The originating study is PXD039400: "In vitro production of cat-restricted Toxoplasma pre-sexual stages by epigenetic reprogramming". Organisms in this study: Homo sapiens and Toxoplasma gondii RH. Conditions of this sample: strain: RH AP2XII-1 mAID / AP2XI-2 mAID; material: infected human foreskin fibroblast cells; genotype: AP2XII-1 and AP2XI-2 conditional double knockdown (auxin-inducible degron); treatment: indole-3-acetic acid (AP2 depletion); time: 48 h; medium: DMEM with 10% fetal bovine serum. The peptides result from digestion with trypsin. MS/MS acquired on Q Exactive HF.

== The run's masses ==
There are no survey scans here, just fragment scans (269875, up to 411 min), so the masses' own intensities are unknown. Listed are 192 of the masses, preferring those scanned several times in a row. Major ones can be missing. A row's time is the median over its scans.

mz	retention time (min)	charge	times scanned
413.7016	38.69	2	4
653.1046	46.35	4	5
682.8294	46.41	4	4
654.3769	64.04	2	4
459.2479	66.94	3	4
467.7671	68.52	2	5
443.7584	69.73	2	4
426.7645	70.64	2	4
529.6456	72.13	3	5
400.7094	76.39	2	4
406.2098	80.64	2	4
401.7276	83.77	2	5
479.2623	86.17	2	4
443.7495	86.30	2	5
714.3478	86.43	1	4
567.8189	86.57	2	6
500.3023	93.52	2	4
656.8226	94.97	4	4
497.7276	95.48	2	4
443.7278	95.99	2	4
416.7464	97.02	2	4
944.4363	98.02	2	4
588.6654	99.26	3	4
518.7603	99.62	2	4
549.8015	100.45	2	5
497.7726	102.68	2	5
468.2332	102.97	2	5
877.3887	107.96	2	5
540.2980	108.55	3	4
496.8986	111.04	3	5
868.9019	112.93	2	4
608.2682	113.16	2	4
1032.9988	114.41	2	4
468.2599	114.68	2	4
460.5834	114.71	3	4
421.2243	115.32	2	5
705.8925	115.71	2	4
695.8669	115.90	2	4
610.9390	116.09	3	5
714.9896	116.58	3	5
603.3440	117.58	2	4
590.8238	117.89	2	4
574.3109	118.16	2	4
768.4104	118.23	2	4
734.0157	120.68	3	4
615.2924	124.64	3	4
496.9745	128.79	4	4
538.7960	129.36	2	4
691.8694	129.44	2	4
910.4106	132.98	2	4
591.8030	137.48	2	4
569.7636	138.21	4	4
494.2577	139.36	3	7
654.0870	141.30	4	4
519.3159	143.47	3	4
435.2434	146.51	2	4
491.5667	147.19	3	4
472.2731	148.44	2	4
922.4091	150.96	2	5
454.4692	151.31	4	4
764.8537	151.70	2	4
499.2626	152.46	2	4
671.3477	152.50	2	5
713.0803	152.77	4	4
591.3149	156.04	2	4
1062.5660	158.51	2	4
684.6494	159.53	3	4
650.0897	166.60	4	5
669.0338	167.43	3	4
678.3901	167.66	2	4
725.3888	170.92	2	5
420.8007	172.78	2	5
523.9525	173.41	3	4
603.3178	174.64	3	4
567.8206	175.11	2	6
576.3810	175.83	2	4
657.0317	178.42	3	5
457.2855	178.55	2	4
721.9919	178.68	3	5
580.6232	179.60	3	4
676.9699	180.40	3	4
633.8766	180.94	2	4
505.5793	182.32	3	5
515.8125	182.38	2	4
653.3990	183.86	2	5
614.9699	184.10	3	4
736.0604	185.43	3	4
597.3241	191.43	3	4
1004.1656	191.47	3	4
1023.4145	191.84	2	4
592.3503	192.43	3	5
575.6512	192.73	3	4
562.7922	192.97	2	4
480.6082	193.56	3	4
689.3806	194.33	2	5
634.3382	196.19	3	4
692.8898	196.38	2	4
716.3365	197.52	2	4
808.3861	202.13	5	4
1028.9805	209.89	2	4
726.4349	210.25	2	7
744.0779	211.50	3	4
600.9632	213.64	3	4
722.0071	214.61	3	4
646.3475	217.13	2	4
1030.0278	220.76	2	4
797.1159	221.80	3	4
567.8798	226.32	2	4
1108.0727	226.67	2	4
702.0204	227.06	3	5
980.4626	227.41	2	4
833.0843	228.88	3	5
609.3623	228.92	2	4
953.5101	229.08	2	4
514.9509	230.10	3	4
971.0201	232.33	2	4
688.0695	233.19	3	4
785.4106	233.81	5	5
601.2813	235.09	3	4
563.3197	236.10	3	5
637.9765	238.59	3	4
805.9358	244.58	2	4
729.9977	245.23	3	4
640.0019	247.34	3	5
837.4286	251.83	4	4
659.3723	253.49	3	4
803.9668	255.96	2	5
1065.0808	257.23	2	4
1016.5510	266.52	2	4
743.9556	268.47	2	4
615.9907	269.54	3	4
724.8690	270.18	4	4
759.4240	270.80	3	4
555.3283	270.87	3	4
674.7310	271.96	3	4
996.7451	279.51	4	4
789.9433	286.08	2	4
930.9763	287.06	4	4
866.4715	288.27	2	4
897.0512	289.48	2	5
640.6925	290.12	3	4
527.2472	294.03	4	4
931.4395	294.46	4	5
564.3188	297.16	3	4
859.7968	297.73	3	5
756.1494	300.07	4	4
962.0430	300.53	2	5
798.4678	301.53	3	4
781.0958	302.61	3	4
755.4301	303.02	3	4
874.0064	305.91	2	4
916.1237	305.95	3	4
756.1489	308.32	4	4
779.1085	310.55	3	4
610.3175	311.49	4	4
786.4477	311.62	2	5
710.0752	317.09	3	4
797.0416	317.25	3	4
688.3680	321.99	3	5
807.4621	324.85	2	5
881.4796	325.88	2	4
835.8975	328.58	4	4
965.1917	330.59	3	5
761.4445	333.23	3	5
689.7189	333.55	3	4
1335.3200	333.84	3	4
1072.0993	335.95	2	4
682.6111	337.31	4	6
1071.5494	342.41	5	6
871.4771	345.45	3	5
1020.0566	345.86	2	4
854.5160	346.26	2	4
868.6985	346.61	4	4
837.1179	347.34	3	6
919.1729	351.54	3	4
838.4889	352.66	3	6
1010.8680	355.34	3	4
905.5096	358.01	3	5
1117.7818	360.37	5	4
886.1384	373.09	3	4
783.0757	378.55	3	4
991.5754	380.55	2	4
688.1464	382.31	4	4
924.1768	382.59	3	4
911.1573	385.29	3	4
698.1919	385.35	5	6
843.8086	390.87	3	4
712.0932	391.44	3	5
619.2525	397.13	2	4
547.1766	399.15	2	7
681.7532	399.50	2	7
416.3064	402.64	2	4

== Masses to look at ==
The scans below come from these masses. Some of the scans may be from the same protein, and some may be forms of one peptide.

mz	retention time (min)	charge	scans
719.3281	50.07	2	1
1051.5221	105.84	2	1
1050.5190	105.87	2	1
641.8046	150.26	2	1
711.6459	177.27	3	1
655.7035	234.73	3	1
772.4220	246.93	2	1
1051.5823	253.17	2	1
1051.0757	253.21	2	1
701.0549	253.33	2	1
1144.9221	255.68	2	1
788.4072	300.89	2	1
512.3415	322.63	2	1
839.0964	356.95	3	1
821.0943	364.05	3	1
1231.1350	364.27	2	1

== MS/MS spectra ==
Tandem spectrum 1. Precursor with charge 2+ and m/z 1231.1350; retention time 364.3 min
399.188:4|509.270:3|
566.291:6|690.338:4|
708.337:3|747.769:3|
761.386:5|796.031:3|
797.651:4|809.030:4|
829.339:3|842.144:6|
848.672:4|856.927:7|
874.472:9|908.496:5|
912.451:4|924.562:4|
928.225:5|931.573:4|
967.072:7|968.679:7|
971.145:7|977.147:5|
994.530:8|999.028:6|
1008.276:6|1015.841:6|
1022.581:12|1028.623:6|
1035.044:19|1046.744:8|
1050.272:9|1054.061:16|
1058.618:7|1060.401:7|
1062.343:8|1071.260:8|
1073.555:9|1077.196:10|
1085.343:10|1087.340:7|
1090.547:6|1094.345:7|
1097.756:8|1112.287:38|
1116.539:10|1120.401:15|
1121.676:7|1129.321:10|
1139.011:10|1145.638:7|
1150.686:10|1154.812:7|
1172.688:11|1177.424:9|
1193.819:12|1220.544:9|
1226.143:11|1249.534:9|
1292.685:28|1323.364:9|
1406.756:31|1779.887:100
Suggested sequence: LAVPAETPAGFDFSAILAAVESER
Confidence: fairly confident
From: Histone lysine methyltransferase, SET, putative (BN1205_071970, B9QAP3, Toxoplasma gondii)
Matched peaks:
399.188:4 = internal PAET|509.270:3 = ?|
566.291:6 = ?|690.338:4 = y6|
708.337:3 = ?|747.769:3 = ?|
761.386:5 = y7|796.031:3 = ?|
797.651:4 = ?|809.030:4 = ?|
829.339:3 = ?|842.144:6 = ?|
848.672:4 = ?|856.927:7 = ?|
874.472:9 = y8|908.496:5 = ?|
912.451:4 = ?|924.562:4 = ?|
928.225:5 = ?|931.573:4 = ?|
967.072:7 = ?|968.679:7 = ?|
971.145:7 = ?|977.147:5 = ?|
994.530:8 = ?|999.028:6 = ?|
1008.276:6 = ?|1015.841:6 = ?|
1022.581:12 = ?|1028.623:6 = ?|
1035.044:19 = ?|1046.744:8 = ?|
1050.272:9 = ?|1054.061:16 = ?|
1058.618:7 = ?|1060.401:7 = ?|
1062.343:8 = ?|1071.260:8 = ?|
1073.555:9 = ?|1077.196:10 = ?|
1085.343:10 = ?|1087.340:7 = ?|
1090.547:6 = ?|1094.345:7 = ?|
1097.756:8 = ?|1112.287:38 = ?|
1116.539:10 = ?|1120.401:15 = ?|
1121.676:7 = ?|1129.321:10 = ?|
1139.011:10 = ?|1145.638:7 = y11|
1150.686:10 = ?|1154.812:7 = ?|
1172.688:11 = ?|1177.424:9 = ?|
1193.819:12 = ?|1220.544:9 = ?|
1226.143:11 = ?|1249.534:9 = ?|
1292.685:28 = y12|1323.364:9 = ?|
1406.756:31 = ?|1779.887:100 = y17

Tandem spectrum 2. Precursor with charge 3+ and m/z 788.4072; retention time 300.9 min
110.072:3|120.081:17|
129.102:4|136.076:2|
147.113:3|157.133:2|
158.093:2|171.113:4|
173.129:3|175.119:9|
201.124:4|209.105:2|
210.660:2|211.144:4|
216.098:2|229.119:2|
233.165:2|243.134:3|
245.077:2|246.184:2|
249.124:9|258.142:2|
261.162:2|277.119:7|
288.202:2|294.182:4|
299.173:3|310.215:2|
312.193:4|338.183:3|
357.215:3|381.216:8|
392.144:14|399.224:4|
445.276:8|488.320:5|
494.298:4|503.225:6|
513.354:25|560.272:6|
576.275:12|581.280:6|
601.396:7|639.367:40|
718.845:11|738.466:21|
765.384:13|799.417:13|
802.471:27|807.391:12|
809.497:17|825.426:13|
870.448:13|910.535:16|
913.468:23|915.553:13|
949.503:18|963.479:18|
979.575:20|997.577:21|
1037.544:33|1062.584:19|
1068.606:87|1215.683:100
Suggested sequence: not identified
Some peaks fit a peptide that may have been co-isolated: FEDVTNFGVTHM(ox)IQNLAFASTAHLSLLR (4+), giving y1 175.12, b2 277.12, y2 288.20, b3 392.14, y4 488.32, y6 738.47, y7 809.50, y9 997.58, y11 1215.68

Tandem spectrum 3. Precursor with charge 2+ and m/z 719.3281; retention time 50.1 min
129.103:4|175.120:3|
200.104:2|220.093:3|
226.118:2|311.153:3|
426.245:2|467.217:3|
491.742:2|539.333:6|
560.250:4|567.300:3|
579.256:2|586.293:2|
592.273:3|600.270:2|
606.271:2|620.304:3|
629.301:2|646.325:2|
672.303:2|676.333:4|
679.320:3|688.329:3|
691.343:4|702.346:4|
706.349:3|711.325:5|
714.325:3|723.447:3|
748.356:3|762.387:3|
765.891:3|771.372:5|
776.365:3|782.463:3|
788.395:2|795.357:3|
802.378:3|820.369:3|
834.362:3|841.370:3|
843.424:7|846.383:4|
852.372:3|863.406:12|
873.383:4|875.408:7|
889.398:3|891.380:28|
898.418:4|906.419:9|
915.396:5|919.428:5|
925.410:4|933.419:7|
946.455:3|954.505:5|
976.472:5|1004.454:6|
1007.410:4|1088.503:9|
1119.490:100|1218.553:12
Suggested sequence: LDGRPYC(cam)AADVSN
Confidence: fairly confident
From: EGF family domain-containing protein (BN1205_036080, B6KGB4, Toxoplasma gondii)
Matched peaks:
129.103:4 = ?|175.120:3 = ?|
200.104:2 = ?|220.093:3 = y2|
226.118:2 = ?|311.153:3 = ?|
426.245:2 = ?|467.217:3 = b8(2+)|
491.742:2 = ?|539.333:6 = ?|
560.250:4 = b10(2+)|567.300:3 = ?|
579.256:2 = ?|586.293:2 = ?|
592.273:3 = ?|600.270:2 = ?|
606.271:2 = ?|620.304:3 = ?|
629.301:2 = ?|646.325:2 = ?|
672.303:2 = ?|676.333:4 = ?|
679.320:3 = ?|688.329:3 = ?|
691.343:4 = ?|702.346:4 = b6|
706.349:3 = ?|711.325:5 = ?|
714.325:3 = ?|723.447:3 = ?|
748.356:3 = ?|762.387:3 = ?|
765.891:3 = ?|771.372:5 = ?|
776.365:3 = ?|782.463:3 = ?|
788.395:2 = ?|795.357:3 = ?|
802.378:3 = ?|820.369:3 = ?|
834.362:3 = ?|841.370:3 = ?|
843.424:7 = ?|846.383:4 = ?|
852.372:3 = ?|863.406:12 = ?|
873.383:4 = ?|875.408:7 = ?|
889.398:3 = ?|891.380:28 = ?|
898.418:4 = ?|906.419:9 = ?|
915.396:5 = b8-18|919.428:5 = ?|
925.410:4 = ?|933.419:7 = b8|
946.455:3 = ?|954.505:5 = ?|
976.472:5 = a9|1004.454:6 = b9|
1007.410:4 = ?|1088.503:9 = ?|
1119.490:100 = b10|1218.553:12 = b11

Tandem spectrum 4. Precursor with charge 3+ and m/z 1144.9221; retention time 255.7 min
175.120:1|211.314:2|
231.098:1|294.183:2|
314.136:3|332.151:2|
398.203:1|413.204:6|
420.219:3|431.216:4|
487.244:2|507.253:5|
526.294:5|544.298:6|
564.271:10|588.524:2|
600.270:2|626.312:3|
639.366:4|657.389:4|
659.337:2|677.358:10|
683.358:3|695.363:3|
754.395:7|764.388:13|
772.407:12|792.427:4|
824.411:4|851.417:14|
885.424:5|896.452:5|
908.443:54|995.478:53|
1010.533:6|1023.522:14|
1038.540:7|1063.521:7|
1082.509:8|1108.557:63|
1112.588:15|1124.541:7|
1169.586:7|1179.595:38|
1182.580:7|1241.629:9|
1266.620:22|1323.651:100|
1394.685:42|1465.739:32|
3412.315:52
Suggested sequence: TETVLLDPASAASPLTLESAAAGSALSGSSLGSSGTR
Confidence: confident
From: Transcription initiation factor TFIID complex subunit TAF8 (BN1205_098860, B6K967, Toxoplasma gondii)
Matched peaks:
175.120:1 = y1|211.314:2 = ?|
231.098:1 = b2|294.183:2 = ?|
314.136:3 = b3-18|332.151:2 = b3|
398.203:1 = internal PASAA|413.204:6 = b4-18|
420.219:3 = y4|431.216:4 = b4|
487.244:2 = ?|507.253:5 = y5|
526.294:5 = b5-18|544.298:6 = b5|
564.271:10 = y6|588.524:2 = ?|
600.270:2 = ?|626.312:3 = ?|
639.366:4 = b6-18|657.389:4 = b6|
659.337:2 = y7-18|677.358:10 = y7|
683.358:3 = ?|695.363:3 = ?|
754.395:7 = b7-18|764.388:13 = y8|
772.407:12 = b7|792.427:4 = ?|
824.411:4 = ?|851.417:14 = y9|
885.424:5 = ?|896.452:5 = ?|
908.443:54 = y10|995.478:53 = y11|
1010.533:6 = ?|1023.522:14 = ?|
1038.540:7 = ?|1063.521:7 = ?|
1082.509:8 = ?|1108.557:63 = y12|
1112.588:15 = ?|1124.541:7 = ?|
1169.586:7 = ?|1179.595:38 = y13|
1182.580:7 = ?|1241.629:9 = ?|
1266.620:22 = y14|1323.651:100 = y15|
1394.685:42 = y16|1465.739:32 = y17|
3412.315:52 = ?

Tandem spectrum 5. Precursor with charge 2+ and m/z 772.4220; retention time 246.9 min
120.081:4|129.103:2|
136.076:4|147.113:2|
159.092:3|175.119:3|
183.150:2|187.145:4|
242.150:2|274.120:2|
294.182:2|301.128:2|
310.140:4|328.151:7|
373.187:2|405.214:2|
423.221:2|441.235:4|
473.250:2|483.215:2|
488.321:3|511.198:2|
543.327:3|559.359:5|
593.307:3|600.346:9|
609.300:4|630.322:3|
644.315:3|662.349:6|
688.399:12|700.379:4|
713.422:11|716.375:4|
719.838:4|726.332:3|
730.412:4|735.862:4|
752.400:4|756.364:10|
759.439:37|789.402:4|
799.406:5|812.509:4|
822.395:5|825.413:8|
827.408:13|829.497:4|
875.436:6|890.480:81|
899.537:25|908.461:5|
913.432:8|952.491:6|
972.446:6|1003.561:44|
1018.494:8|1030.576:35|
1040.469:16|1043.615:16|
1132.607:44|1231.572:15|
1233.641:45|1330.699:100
Suggested sequence: LVGGWMSVLGPASLR at M+1
Confidence: fairly confident
From: Histone lysine methyltransferase, SET, putative (BN1205_071970, B9QAP3, Toxoplasma gondii)
Matched peaks:
120.081:4 = ?|129.103:2 = ?|
136.076:4 = ?|147.113:2 = ?|
159.092:3 = imm(W)|175.119:3 = y1|
183.150:2 = ?|187.145:4 = ?|
242.150:2 = ?|274.120:2 = ?|
294.182:2 = ?|301.128:2 = ?|
310.140:4 = ?|328.151:7 = ?|
373.187:2 = ?|405.214:2 = ?|
423.221:2 = ?|441.235:4 = ?|
473.250:2 = ?|483.215:2 = ?|
488.321:3 = ?|511.198:2 = ?|
543.327:3 = y5|559.359:5 = ?|
593.307:3 = ?|600.346:9 = y6|
609.300:4 = ?|630.322:3 = ?|
644.315:3 = b6|662.349:6 = ?|
688.399:12 = ?|700.379:4 = ?|
713.422:11 = y7|716.375:4 = ?|
719.838:4 = ?|726.332:3 = ?|
730.412:4 = ?|735.862:4 = ?|
752.400:4 = ?|756.364:10 = ?|
759.439:37 = ?|789.402:4 = ?|
799.406:5 = ?|812.509:4 = y8|
822.395:5 = ?|825.413:8 = ?|
827.408:13 = ?|829.497:4 = ?|
875.436:6 = ?|890.480:81 = ?|
899.537:25 = y9|908.461:5 = ?|
913.432:8 = ?|952.491:6 = ?|
972.446:6 = ?|1003.561:44 = ?|
1018.494:8 = ?|1030.576:35 = y10|
1040.469:16 = ?|1043.615:16 = ?|
1132.607:44 = ?|1231.572:15 = ?|
1233.641:45 = ?|1330.699:100 = y13

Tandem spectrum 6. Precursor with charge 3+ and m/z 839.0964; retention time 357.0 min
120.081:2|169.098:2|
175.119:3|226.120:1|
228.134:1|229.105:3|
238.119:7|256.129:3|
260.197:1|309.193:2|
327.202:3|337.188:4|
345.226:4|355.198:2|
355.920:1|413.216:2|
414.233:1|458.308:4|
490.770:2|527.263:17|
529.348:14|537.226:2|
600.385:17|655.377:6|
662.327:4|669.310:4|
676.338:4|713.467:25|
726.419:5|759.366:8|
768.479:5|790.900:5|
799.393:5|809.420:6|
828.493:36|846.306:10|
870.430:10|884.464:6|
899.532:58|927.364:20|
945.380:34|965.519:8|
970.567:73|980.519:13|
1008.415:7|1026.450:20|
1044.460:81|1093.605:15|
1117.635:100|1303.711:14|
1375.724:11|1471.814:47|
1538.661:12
Suggested sequence: EGEQTDADVVPASVFAADLAALGLR
Confidence: confident
From: RRM domain-containing protein (TGRH88_050100, A0A7J6JWJ8, Toxoplasma gondii)
Matched peaks:
120.081:2 = imm(F)|169.098:2 = internal PA|
175.119:3 = y1|226.120:1 = ?|
228.134:1 = ?|229.105:3 = ?|
238.119:7 = internal PAS-18|256.129:3 = internal PAS|
260.197:1 = ?|309.193:2 = ?|
327.202:3 = ?|337.188:4 = ?|
345.226:4 = y3|355.198:2 = internal VPAS|
355.920:1 = ?|413.216:2 = ?|
414.233:1 = ?|458.308:4 = y4|
490.770:2 = ?|527.263:17 = ?|
529.348:14 = y5|537.226:2 = ?|
600.385:17 = y6|655.377:6 = ?|
662.327:4 = ?|669.310:4 = ?|
676.338:4 = ?|713.467:25 = y7|
726.419:5 = ?|759.366:8 = ?|
768.479:5 = ?|790.900:5 = ?|
799.393:5 = ?|809.420:6 = ?|
828.493:36 = y8|846.306:10 = b8|
870.430:10 = ?|884.464:6 = ?|
899.532:58 = y9|927.364:20 = b9-18|
945.380:34 = b9|965.519:8 = ?|
970.567:73 = y10|980.519:13 = ?|
1008.415:7 = ?|1026.450:20 = b10-18|
1044.460:81 = b10|1093.605:15 = ?|
1117.635:100 = y11|1303.711:14 = ?|
1375.724:11 = ?|1471.814:47 = y15|
1538.661:12 = ?

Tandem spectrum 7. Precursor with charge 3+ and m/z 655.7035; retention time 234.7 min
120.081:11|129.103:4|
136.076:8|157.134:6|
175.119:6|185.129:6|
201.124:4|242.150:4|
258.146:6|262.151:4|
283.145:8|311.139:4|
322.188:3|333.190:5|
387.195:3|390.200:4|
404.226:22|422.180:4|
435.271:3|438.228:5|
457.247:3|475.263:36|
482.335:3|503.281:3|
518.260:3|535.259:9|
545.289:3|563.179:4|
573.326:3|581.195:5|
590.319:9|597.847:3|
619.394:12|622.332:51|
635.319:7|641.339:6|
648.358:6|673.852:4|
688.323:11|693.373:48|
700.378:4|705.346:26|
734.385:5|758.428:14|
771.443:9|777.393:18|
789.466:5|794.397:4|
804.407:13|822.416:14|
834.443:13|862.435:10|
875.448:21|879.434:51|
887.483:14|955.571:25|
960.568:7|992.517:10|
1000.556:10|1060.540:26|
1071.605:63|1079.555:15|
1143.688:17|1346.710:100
Suggested sequence: ALLLAHPGLSLGEAFAAASR
Confidence: confident
From: Histone lysine methyltransferase, SET, putative (BN1205_071970, B9QAP3, Toxoplasma gondii)
Matched peaks:
120.081:11 = imm(F)|129.103:4 = ?|
136.076:8 = ?|157.134:6 = a2|
175.119:6 = y1|185.129:6 = b2|
201.124:4 = internal LS|242.150:4 = ?|
258.146:6 = internal GLS|262.151:4 = y2|
283.145:8 = ?|311.139:4 = ?|
322.188:3 = internal LAH|333.190:5 = y3|
387.195:3 = y4-17|390.200:4 = ?|
404.226:22 = y4|422.180:4 = ?|
435.271:3 = internal LLAH|438.228:5 = ?|
457.247:3 = ?|475.263:36 = y5|
482.335:3 = b5|503.281:3 = ?|
518.260:3 = ?|535.259:9 = ?|
545.289:3 = ?|563.179:4 = ?|
573.326:3 = ?|581.195:5 = ?|
590.319:9 = ?|597.847:3 = ?|
619.394:12 = b6|622.332:51 = y6|
635.319:7 = ?|641.339:6 = ?|
648.358:6 = ?|673.852:4 = y14(2+)|
688.323:11 = ?|693.373:48 = y7|
700.378:4 = ?|705.346:26 = ?|
734.385:5 = ?|758.428:14 = ?|
771.443:9 = ?|777.393:18 = ?|
789.466:5 = ?|794.397:4 = ?|
804.407:13 = y8-18|822.416:14 = y8|
834.443:13 = y17(2+)|862.435:10 = ?|
875.448:21 = ?|879.434:51 = y9|
887.483:14 = ?|955.571:25 = b10-18|
960.568:7 = ?|992.517:10 = y10|
1000.556:10 = ?|1060.540:26 = ?|
1071.605:63 = ?|1079.555:15 = y11|
1143.688:17 = b12|1346.710:100 = y14

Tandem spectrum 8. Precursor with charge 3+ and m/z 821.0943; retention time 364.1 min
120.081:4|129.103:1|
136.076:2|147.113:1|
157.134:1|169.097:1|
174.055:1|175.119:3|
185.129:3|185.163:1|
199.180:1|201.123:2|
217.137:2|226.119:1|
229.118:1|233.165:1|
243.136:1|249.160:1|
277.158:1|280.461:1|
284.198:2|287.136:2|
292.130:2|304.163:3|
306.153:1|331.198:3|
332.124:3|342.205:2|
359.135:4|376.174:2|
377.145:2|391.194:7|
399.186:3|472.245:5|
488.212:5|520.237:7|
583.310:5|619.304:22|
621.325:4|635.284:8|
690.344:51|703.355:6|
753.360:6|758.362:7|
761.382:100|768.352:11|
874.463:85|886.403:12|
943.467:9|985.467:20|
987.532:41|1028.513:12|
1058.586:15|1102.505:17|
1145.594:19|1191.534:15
The same neutral mass as scan 1, at another charge and at about the same time. Shared peaks include scan 1's y6, y7 and y8.
Suggested sequence: LAVPAETPAGFDFSAILAAVESER
Confidence: confident
From: Histone lysine methyltransferase, SET, putative (BN1205_071970, B9QAP3, Toxoplasma gondii)
Matched peaks:
120.081:4 = imm(F)|129.103:1 = ?|
136.076:2 = ?|147.113:1 = ?|
157.134:1 = a2|169.097:1 = internal PA|
174.055:1 = ?|175.119:3 = y1|
185.129:3 = b2|185.163:1 = ?|
199.180:1 = ?|201.123:2 = internal VE-28|
217.137:2 = ?|226.119:1 = internal PAG|
229.118:1 = internal VE|233.165:1 = ?|
243.136:1 = ?|249.160:1 = ?|
277.158:1 = ?|280.461:1 = ?|
284.198:2 = b3|287.136:2 = y2-17|
292.130:2 = ?|304.163:3 = y2|
306.153:1 = ?|331.198:3 = ?|
332.124:3 = ?|342.205:2 = ?|
359.135:4 = ?|376.174:2 = ?|
377.145:2 = ?|391.194:7 = y3|
399.186:3 = internal PAET|472.245:5 = ?|
488.212:5 = internal PAGFD|520.237:7 = y4|
583.310:5 = ?|619.304:22 = y5|
621.325:4 = ?|635.284:8 = internal PAGFDF|
690.344:51 = y6|703.355:6 = ?|
753.360:6 = ?|758.362:7 = ?|
761.382:100 = y7|768.352:11 = ?|
874.463:85 = y8|886.403:12 = ?|
943.467:9 = ?|985.467:20 = ?|
987.532:41 = ?|1028.513:12 = ?|
1058.586:15 = y10|1102.505:17 = ?|
1145.594:19 = ?|1191.534:15 = ?

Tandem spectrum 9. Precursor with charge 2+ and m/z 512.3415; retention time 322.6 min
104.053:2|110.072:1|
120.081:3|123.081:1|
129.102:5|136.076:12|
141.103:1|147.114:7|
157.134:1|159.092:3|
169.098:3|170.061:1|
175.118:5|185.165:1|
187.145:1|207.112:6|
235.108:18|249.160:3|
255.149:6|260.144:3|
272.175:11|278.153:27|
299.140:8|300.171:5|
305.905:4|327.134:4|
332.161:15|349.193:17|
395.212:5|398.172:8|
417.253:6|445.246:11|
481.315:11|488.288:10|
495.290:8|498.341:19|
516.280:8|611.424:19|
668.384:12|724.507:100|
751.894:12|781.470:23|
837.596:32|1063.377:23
Suggested sequence: WLLLPLLR
Confidence: confident
From: Phosphoglycerate mutase family protein (TGRH88_006120, A0A7J6KEB4, Toxoplasma gondii)
Matched peaks:
104.053:2 = ?|110.072:1 = ?|
120.081:3 = ?|123.081:1 = ?|
129.102:5 = ?|136.076:12 = ?|
141.103:1 = ?|147.114:7 = ?|
157.134:1 = ?|159.092:3 = imm(W)|
169.098:3 = ?|170.061:1 = ?|
175.118:5 = y1|185.165:1 = ?|
187.145:1 = ?|207.112:6 = ?|
235.108:18 = ?|249.160:3 = ?|
255.149:6 = ?|260.144:3 = ?|
272.175:11 = a2|278.153:27 = ?|
299.140:8 = ?|300.171:5 = b2|
305.905:4 = ?|327.134:4 = ?|
332.161:15 = ?|349.193:17 = ?|
395.212:5 = ?|398.172:8 = ?|
417.253:6 = ?|445.246:11 = ?|
481.315:11 = y4-17|488.288:10 = ?|
495.290:8 = ?|498.341:19 = y4|
516.280:8 = ?|611.424:19 = y5|
668.384:12 = ?|724.507:100 = y6|
751.894:12 = ?|781.470:23 = ?|
837.596:32 = y7|1063.377:23 = ?

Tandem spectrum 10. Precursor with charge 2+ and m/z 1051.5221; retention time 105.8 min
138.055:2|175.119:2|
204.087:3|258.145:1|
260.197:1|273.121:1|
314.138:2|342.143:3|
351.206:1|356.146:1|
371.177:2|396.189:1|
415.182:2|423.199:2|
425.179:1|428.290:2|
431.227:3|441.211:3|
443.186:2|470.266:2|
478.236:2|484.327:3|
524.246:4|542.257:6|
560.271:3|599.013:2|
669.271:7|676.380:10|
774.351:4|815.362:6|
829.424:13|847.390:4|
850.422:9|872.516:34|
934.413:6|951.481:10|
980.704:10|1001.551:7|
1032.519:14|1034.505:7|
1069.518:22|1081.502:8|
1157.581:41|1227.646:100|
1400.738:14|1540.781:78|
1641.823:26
Suggested sequence: AGGSSVTPTDPEEPVSSLELK at M+2
Confidence: fairly confident
From: Phosphoglycerate mutase family protein (TGRH88_006120, A0A7J6KEB4, Toxoplasma gondii)
Matched peaks:
138.055:2 = ?|175.119:2 = ?|
204.087:3 = ?|258.145:1 = ?|
260.197:1 = y2|273.121:1 = b4|
314.138:2 = ?|342.143:3 = b5-18|
351.206:1 = ?|356.146:1 = internal PEE|
371.177:2 = ?|396.189:1 = ?|
415.182:2 = internal TPTD|423.199:2 = ?|
425.179:1 = ?|428.290:2 = ?|
431.227:3 = ?|441.211:3 = b6-18|
443.186:2 = ?|470.266:2 = ?|
478.236:2 = ?|484.327:3 = ?|
524.246:4 = ?|542.257:6 = b7-18|
560.271:3 = b7|599.013:2 = ?|
669.271:7 = internal PTDPEE|676.380:10 = y6|
774.351:4 = ?|815.362:6 = ?|
829.424:13 = ?|847.390:4 = ?|
850.422:9 = ?|872.516:34 = y8|
934.413:6 = ?|951.481:10 = ?|
980.704:10 = ?|1001.551:7 = y9|
1032.519:14 = ?|1034.505:7 = ?|
1069.518:22 = ?|1081.502:8 = ?|
1157.581:41 = ?|1227.646:100 = y11|
1400.738:14 = ?|1540.781:78 = y14|
1641.823:26 = y15

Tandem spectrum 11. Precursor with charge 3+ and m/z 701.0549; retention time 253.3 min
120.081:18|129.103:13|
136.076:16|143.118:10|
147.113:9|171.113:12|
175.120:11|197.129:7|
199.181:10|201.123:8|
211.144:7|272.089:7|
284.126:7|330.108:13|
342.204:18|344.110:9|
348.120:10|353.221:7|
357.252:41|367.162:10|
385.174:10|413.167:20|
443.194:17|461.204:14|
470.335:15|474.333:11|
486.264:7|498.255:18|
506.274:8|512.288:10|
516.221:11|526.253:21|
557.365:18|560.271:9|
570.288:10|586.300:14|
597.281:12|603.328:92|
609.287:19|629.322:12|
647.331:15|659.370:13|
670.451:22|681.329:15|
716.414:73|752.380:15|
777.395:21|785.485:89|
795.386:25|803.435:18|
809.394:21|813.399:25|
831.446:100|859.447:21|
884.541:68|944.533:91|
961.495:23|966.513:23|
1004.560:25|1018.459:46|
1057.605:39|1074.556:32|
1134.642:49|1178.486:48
Suggested sequence: AVAPGEELTVSYVDISLPLK
Confidence: fairly confident
From: Histone lysine methyltransferase, SET, putative (BN1205_071970, B9QAP3, Toxoplasma gondii)
Matched peaks:
120.081:18 = ?|129.103:13 = y1-18|
136.076:16 = imm(Y)|143.118:10 = a2|
147.113:9 = y1|171.113:12 = b2|
175.120:11 = ?|197.129:7 = ?|
199.181:10 = ?|201.123:8 = ?|
211.144:7 = ?|272.089:7 = ?|
284.126:7 = internal PGE|330.108:13 = ?|
342.204:18 = ?|344.110:9 = ?|
348.120:10 = ?|353.221:7 = ?|
357.252:41 = y3|367.162:10 = ?|
385.174:10 = ?|413.167:20 = internal PGEE|
443.194:17 = ?|461.204:14 = ?|
470.335:15 = y4|474.333:11 = ?|
486.264:7 = ?|498.255:18 = ?|
506.274:8 = ?|512.288:10 = ?|
516.221:11 = ?|526.253:21 = internal PGEEL|
557.365:18 = y5|560.271:9 = ?|
570.288:10 = ?|586.300:14 = ?|
597.281:12 = ?|603.328:92 = ?|
609.287:19 = ?|629.322:12 = ?|
647.331:15 = ?|659.370:13 = y12-17(2+)|
670.451:22 = y6|681.329:15 = ?|
716.414:73 = ?|752.380:15 = ?|
777.395:21 = ?|785.485:89 = y7|
795.386:25 = ?|803.435:18 = ?|
809.394:21 = ?|813.399:25 = ?|
831.446:100 = ?|859.447:21 = ?|
884.541:68 = y8|944.533:91 = ?|
961.495:23 = ?|966.513:23 = ?|
1004.560:25 = ?|1018.459:46 = ?|
1057.605:39 = ?|1074.556:32 = ?|
1134.642:49 = y10|1178.486:48 = ?

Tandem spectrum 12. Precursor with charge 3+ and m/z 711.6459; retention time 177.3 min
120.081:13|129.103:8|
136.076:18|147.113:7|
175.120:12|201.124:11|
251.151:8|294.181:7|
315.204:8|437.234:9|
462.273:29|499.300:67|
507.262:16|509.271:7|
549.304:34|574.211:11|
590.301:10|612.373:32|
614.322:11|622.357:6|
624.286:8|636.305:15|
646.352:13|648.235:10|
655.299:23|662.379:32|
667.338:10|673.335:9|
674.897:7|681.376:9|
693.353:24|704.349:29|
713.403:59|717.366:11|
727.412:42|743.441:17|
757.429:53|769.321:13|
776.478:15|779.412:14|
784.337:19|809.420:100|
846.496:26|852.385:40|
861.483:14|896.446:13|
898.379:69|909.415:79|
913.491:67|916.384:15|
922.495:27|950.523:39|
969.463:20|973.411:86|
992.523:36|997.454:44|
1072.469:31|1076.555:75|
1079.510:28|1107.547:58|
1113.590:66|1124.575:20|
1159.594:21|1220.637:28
Suggested sequence: IHWW(diox)ENVYGFDM(ox)SC(cam)IK
Confidence: leaning
Runners-up: IHW(diox)WENVYGFDM(ox)SC(cam)IK, doubtful
The fragments leave the site open.
From: Protein arginine N-methyltransferase 1 (PRMT1, Q99873, Homo sapiens)
Matched peaks, assuming the first:
120.081:13 = imm(F)|129.103:8 = y1-18|
136.076:18 = imm(Y)|147.113:7 = y1|
175.120:12 = ?|201.124:11 = ?|
251.151:8 = b2|294.181:7 = ?|
315.204:8 = ?|437.234:9 = b3|
462.273:29 = ?|499.300:67 = ?|
507.262:16 = y4|509.271:7 = ?|
549.304:34 = ?|574.211:11 = ?|
590.301:10 = y5-64|612.373:32 = ?|
614.322:11 = ?|622.357:6 = ?|
624.286:8 = ?|636.305:15 = ?|
646.352:13 = ?|648.235:10 = ?|
655.299:23 = b4|662.379:32 = ?|
667.338:10 = ?|673.335:9 = ?|
674.897:7 = ?|681.376:9 = ?|
693.353:24 = ?|704.349:29 = ?|
713.403:59 = ?|717.366:11 = ?|
727.412:42 = ?|743.441:17 = ?|
757.429:53 = ?|769.321:13 = y6|
776.478:15 = ?|779.412:14 = ?|
784.337:19 = b5|809.420:100 = ?|
846.496:26 = ?|852.385:40 = ?|
861.483:14 = ?|896.446:13 = ?|
898.379:69 = b6|909.415:79 = y8-64|
913.491:67 = ?|916.384:15 = y7|
922.495:27 = ?|950.523:39 = ?|
969.463:20 = a7|973.411:86 = y8|
992.523:36 = ?|997.454:44 = b7|
1072.469:31 = ?|1076.555:75 = ?|
1079.510:28 = ?|1107.547:58 = ?|
1113.590:66 = ?|1124.575:20 = ?|
1159.594:21 = ?|1220.637:28 = ?

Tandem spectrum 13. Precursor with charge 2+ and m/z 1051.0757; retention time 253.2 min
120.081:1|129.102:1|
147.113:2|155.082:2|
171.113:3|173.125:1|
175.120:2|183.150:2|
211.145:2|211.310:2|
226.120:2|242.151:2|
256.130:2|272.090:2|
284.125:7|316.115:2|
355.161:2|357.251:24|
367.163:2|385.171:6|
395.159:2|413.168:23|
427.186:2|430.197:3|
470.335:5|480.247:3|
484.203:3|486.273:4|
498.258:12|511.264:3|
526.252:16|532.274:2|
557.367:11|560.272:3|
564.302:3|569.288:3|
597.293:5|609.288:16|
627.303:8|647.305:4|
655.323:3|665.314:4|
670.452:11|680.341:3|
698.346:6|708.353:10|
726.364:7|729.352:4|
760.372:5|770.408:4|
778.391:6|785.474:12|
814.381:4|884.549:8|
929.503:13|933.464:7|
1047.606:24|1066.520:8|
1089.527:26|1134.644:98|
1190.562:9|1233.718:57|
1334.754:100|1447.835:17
The same neutral mass as scan 11, at another charge and at about the same time. Shared peaks include that scan's y1, y3, y4, y5, y6, y7, y8 and y10.
Suggested sequence: AVAPGEELTVSYVDISLPLK
Confidence: confident
From: Histone lysine methyltransferase, SET, putative (BN1205_071970, B9QAP3, Toxoplasma gondii)
Matched peaks:
120.081:1 = ?|129.102:1 = y1-18|
147.113:2 = y1|155.082:2 = internal PG|
171.113:3 = b2|173.125:1 = ?|
175.120:2 = ?|183.150:2 = internal LP-28|
211.145:2 = internal LP|211.310:2 = ?|
226.120:2 = internal APG|242.151:2 = b3|
256.130:2 = ?|272.090:2 = ?|
284.125:7 = internal PGE|316.115:2 = internal GEE|
355.161:2 = internal APGE|357.251:24 = y3|
367.163:2 = ?|385.171:6 = ?|
395.159:2 = ?|413.168:23 = internal PGEE|
427.186:2 = ?|430.197:3 = ?|
470.335:5 = y4|480.247:3 = ?|
484.203:3 = ?|486.273:4 = ?|
498.258:12 = ?|511.264:3 = ?|
526.252:16 = internal PGEEL|532.274:2 = ?|
557.367:11 = y5|560.272:3 = ?|
564.302:3 = ?|569.288:3 = ?|
597.293:5 = ?|609.288:16 = ?|
627.303:8 = internal PGEELT|647.305:4 = ?|
655.323:3 = ?|665.314:4 = ?|
670.452:11 = y6|680.341:3 = ?|
698.346:6 = ?|708.353:10 = ?|
726.364:7 = ?|729.352:4 = ?|
760.372:5 = ?|770.408:4 = ?|
778.391:6 = ?|785.474:12 = y7|
814.381:4 = ?|884.549:8 = y8|
929.503:13 = ?|933.464:7 = ?|
1047.606:24 = y9|1066.520:8 = ?|
1089.527:26 = ?|1134.644:98 = y10|
1190.562:9 = ?|1233.718:57 = y11|
1334.754:100 = y12|1447.835:17 = y13

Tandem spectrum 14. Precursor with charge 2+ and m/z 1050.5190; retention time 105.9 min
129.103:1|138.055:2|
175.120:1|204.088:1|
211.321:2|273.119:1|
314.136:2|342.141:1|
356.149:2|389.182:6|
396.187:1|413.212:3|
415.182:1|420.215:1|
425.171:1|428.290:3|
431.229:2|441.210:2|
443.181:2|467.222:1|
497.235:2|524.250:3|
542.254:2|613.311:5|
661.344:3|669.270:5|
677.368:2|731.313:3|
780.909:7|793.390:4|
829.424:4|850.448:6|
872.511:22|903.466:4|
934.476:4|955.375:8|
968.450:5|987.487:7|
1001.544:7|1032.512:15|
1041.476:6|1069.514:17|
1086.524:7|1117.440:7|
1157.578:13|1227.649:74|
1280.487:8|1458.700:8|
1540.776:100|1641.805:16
Suggested sequence: AGGSSVTPTDPEEPVSSLELK
Confidence: fairly confident
From: Phosphoglycerate mutase family protein (TGRH88_006120, A0A7J6KEB4, Toxoplasma gondii)
Matched peaks:
129.103:1 = y1-18|138.055:2 = ?|
175.120:1 = ?|204.088:1 = ?|
211.321:2 = ?|273.119:1 = b4|
314.136:2 = internal PTD|342.141:1 = b5-18|
356.149:2 = ?|389.182:6 = ?|
396.187:1 = ?|413.212:3 = ?|
415.182:1 = internal TPTD|420.215:1 = ?|
425.171:1 = ?|428.290:3 = ?|
431.229:2 = ?|441.210:2 = b6-18|
443.181:2 = ?|467.222:1 = ?|
497.235:2 = ?|524.250:3 = ?|
542.254:2 = b7-18|613.311:5 = ?|
661.344:3 = ?|669.270:5 = internal PTDPEE|
677.368:2 = ?|731.313:3 = ?|
780.909:7 = ?|793.390:4 = ?|
829.424:4 = ?|850.448:6 = ?|
872.511:22 = y8|903.466:4 = ?|
934.476:4 = ?|955.375:8 = ?|
968.450:5 = ?|987.487:7 = ?|
1001.544:7 = y9|1032.512:15 = ?|
1041.476:6 = ?|1069.514:17 = ?|
1086.524:7 = ?|1117.440:7 = ?|
1157.578:13 = ?|1227.649:74 = y11|
1280.487:8 = ?|1458.700:8 = ?|
1540.776:100 = y14|1641.805:16 = y15

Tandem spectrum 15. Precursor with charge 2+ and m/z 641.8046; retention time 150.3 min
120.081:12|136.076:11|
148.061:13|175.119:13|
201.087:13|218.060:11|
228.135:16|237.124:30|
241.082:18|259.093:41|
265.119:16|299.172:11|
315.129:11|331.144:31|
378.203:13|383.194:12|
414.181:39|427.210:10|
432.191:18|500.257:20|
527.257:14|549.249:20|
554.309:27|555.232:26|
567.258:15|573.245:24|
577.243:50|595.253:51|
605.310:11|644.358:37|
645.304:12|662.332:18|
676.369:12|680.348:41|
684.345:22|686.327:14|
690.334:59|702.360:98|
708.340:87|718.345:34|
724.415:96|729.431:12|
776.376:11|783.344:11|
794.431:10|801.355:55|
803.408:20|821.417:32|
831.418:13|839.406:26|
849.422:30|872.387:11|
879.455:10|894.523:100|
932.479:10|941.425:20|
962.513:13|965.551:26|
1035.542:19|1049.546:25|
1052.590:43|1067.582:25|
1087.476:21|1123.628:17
Suggested sequence: C(cam)GLTYILNAEE
Confidence: confident
From: Ribosomal-ubiquitin protein RPS27A (BN1205_006260, B9PQ37, Toxoplasma gondii)
Matched peaks:
120.081:12 = ?|136.076:11 = imm(Y)|
148.061:13 = y1|175.119:13 = ?|
201.087:13 = ?|218.060:11 = b2|
228.135:16 = ?|237.124:30 = ?|
241.082:18 = ?|259.093:41 = y2-18|
265.119:16 = ?|299.172:11 = internal LNA|
315.129:11 = internal NAE|331.144:31 = b3|
378.203:13 = internal LTY|383.194:12 = ?|
414.181:39 = b4-18|427.210:10 = ?|
432.191:18 = b4|500.257:20 = ?|
527.257:14 = ?|549.249:20 = ?|
554.309:27 = ?|555.232:26 = ?|
567.258:15 = a5|573.245:24 = ?|
577.243:50 = b5-18|595.253:51 = b5|
605.310:11 = ?|644.358:37 = ?|
645.304:12 = ?|662.332:18 = ?|
676.369:12 = ?|680.348:41 = a6|
684.345:22 = ?|686.327:14 = ?|
690.334:59 = b6-18|702.360:98 = ?|
708.340:87 = b6|718.345:34 = ?|
724.415:96 = ?|729.431:12 = ?|
776.376:11 = ?|783.344:11 = ?|
794.431:10 = ?|801.355:55 = ?|
803.408:20 = b7-18|821.417:32 = b7|
831.418:13 = ?|839.406:26 = ?|
849.422:30 = ?|872.387:11 = ?|
879.455:10 = ?|894.523:100 = ?|
932.479:10 = ?|941.425:20 = ?|
962.513:13 = ?|965.551:26 = ?|
1035.542:19 = ?|1049.546:25 = ?|
1052.590:43 = ?|1067.582:25 = ?|
1087.476:21 = ?|1123.628:17 = ?

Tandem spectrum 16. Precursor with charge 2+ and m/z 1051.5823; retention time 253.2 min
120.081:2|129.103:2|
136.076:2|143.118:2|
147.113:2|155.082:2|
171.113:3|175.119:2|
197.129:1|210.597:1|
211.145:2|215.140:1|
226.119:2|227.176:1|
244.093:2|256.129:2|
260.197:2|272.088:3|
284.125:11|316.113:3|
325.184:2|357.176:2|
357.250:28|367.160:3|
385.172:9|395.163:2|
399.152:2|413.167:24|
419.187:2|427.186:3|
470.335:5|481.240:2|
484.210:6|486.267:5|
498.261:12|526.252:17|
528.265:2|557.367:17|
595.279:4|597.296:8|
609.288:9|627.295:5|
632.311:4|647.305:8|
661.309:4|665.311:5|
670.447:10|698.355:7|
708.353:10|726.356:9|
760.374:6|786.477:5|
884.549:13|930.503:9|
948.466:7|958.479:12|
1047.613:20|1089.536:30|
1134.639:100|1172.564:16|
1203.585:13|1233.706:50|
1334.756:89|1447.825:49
Suggested sequence: AVAPGEELTVSYVDISLPLK at M+1
Confidence: confident
From: Histone lysine methyltransferase, SET, putative (BN1205_071970, B9QAP3, Toxoplasma gondii)
Matched peaks:
120.081:2 = ?|129.103:2 = y1-18|
136.076:2 = imm(Y)|143.118:2 = a2|
147.113:2 = y1|155.082:2 = internal PG|
171.113:3 = b2|175.119:2 = ?|
197.129:1 = internal LT-18|210.597:1 = ?|
211.145:2 = internal LP|215.140:1 = internal LT|
226.119:2 = internal APG|227.176:1 = ?|
244.093:2 = ?|256.129:2 = ?|
260.197:2 = y2|272.088:3 = ?|
284.125:11 = internal PGE|316.113:3 = internal GEE|
325.184:2 = ?|357.176:2 = ?|
357.250:28 = y3|367.160:3 = ?|
385.172:9 = ?|395.163:2 = ?|
399.152:2 = ?|413.167:24 = internal PGEE|
419.187:2 = ?|427.186:3 = ?|
470.335:5 = y4|481.240:2 = ?|
484.210:6 = ?|486.267:5 = ?|
498.261:12 = ?|526.252:17 = internal PGEEL|
528.265:2 = ?|557.367:17 = y5|
595.279:4 = ?|597.296:8 = ?|
609.288:9 = ?|627.295:5 = internal PGEELT|
632.311:4 = ?|647.305:8 = ?|
661.309:4 = ?|665.311:5 = ?|
670.447:10 = y6|698.355:7 = ?|
708.353:10 = ?|726.356:9 = ?|
760.374:6 = ?|786.477:5 = ?|
884.549:13 = y8|930.503:9 = y17(2+)|
948.466:7 = ?|958.479:12 = ?|
1047.613:20 = y9|1089.536:30 = ?|
1134.639:100 = y10|1172.564:16 = ?|
1203.585:13 = ?|1233.706:50 = y11|
1334.756:89 = y12|1447.825:49 = y13

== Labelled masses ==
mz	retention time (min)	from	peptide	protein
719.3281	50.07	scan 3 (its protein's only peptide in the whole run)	LDGRPYC(cam)AADVSN	EGF family domain-containing protein (B6KGB4) (rests on one peptide)
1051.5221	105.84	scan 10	AGGSSVTPTDPEEPVSSLELK at M+2	Phosphoglycerate mutase family protein (A0A7J6KEB4)
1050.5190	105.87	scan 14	AGGSSVTPTDPEEPVSSLELK	Phosphoglycerate mutase family protein (A0A7J6KEB4)
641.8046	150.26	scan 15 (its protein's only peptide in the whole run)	C(cam)GLTYILNAEE	Ribosomal-ubiquitin protein RPS27A (B9PQ37) (rests on one peptide)
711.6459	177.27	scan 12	IHWW(diox)ENVYGFDM(ox)SC(cam)IK (site uncertain)	PRMT1
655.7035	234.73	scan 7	ALLLAHPGLSLGEAFAAASR	Histone lysine methyltransferase, SET, putative (B9QAP3)
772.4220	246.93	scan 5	LVGGWMSVLGPASLR at M+1	Histone lysine methyltransferase, SET, putative (B9QAP3)
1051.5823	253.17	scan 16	AVAPGEELTVSYVDISLPLK at M+1	Histone lysine methyltransferase, SET, putative (B9QAP3)
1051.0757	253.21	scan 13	AVAPGEELTVSYVDISLPLK	Histone lysine methyltransferase, SET, putative (B9QAP3)
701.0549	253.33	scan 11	AVAPGEELTVSYVDISLPLK	Histone lysine methyltransferase, SET, putative (B9QAP3)
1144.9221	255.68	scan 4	TETVLLDPASAASPLTLESAAAGSALSGSSLGSSGTR	Transcription initiation factor TFIID complex subunit TAF8 (B6K967)
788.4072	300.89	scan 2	unknown	-
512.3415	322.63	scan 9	WLLLPLLR	Phosphoglycerate mutase family protein (A0A7J6KEB4)
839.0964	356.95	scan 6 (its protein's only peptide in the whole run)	EGEQTDADVVPASVFAADLAALGLR	RRM domain-containing protein (A0A7J6JWJ8) (rests on one peptide)
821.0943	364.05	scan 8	LAVPAETPAGFDFSAILAAVESER	Histone lysine methyltransferase, SET, putative (B9QAP3)
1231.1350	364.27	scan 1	LAVPAETPAGFDFSAILAAVESER	Histone lysine methyltransferase, SET, putative (B9QAP3)

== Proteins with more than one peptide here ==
- Scans 1, 5, 7, 8, 11, 13 and 16: 4 peptides of Histone lysine methyltransferase, SET, putative (BN1205_071970, B9QAP3, Toxoplasma gondii). These scans cover residues 272-286, 320-339, 344-367 and 465-484 of its 521 residues.
- Scans 9, 10 and 14: 2 peptides of Phosphoglycerate mutase family protein (TGRH88_006120, A0A7J6KEB4, Toxoplasma gondii). These scans cover residues 324-344 and 582-589 of its 825 residues.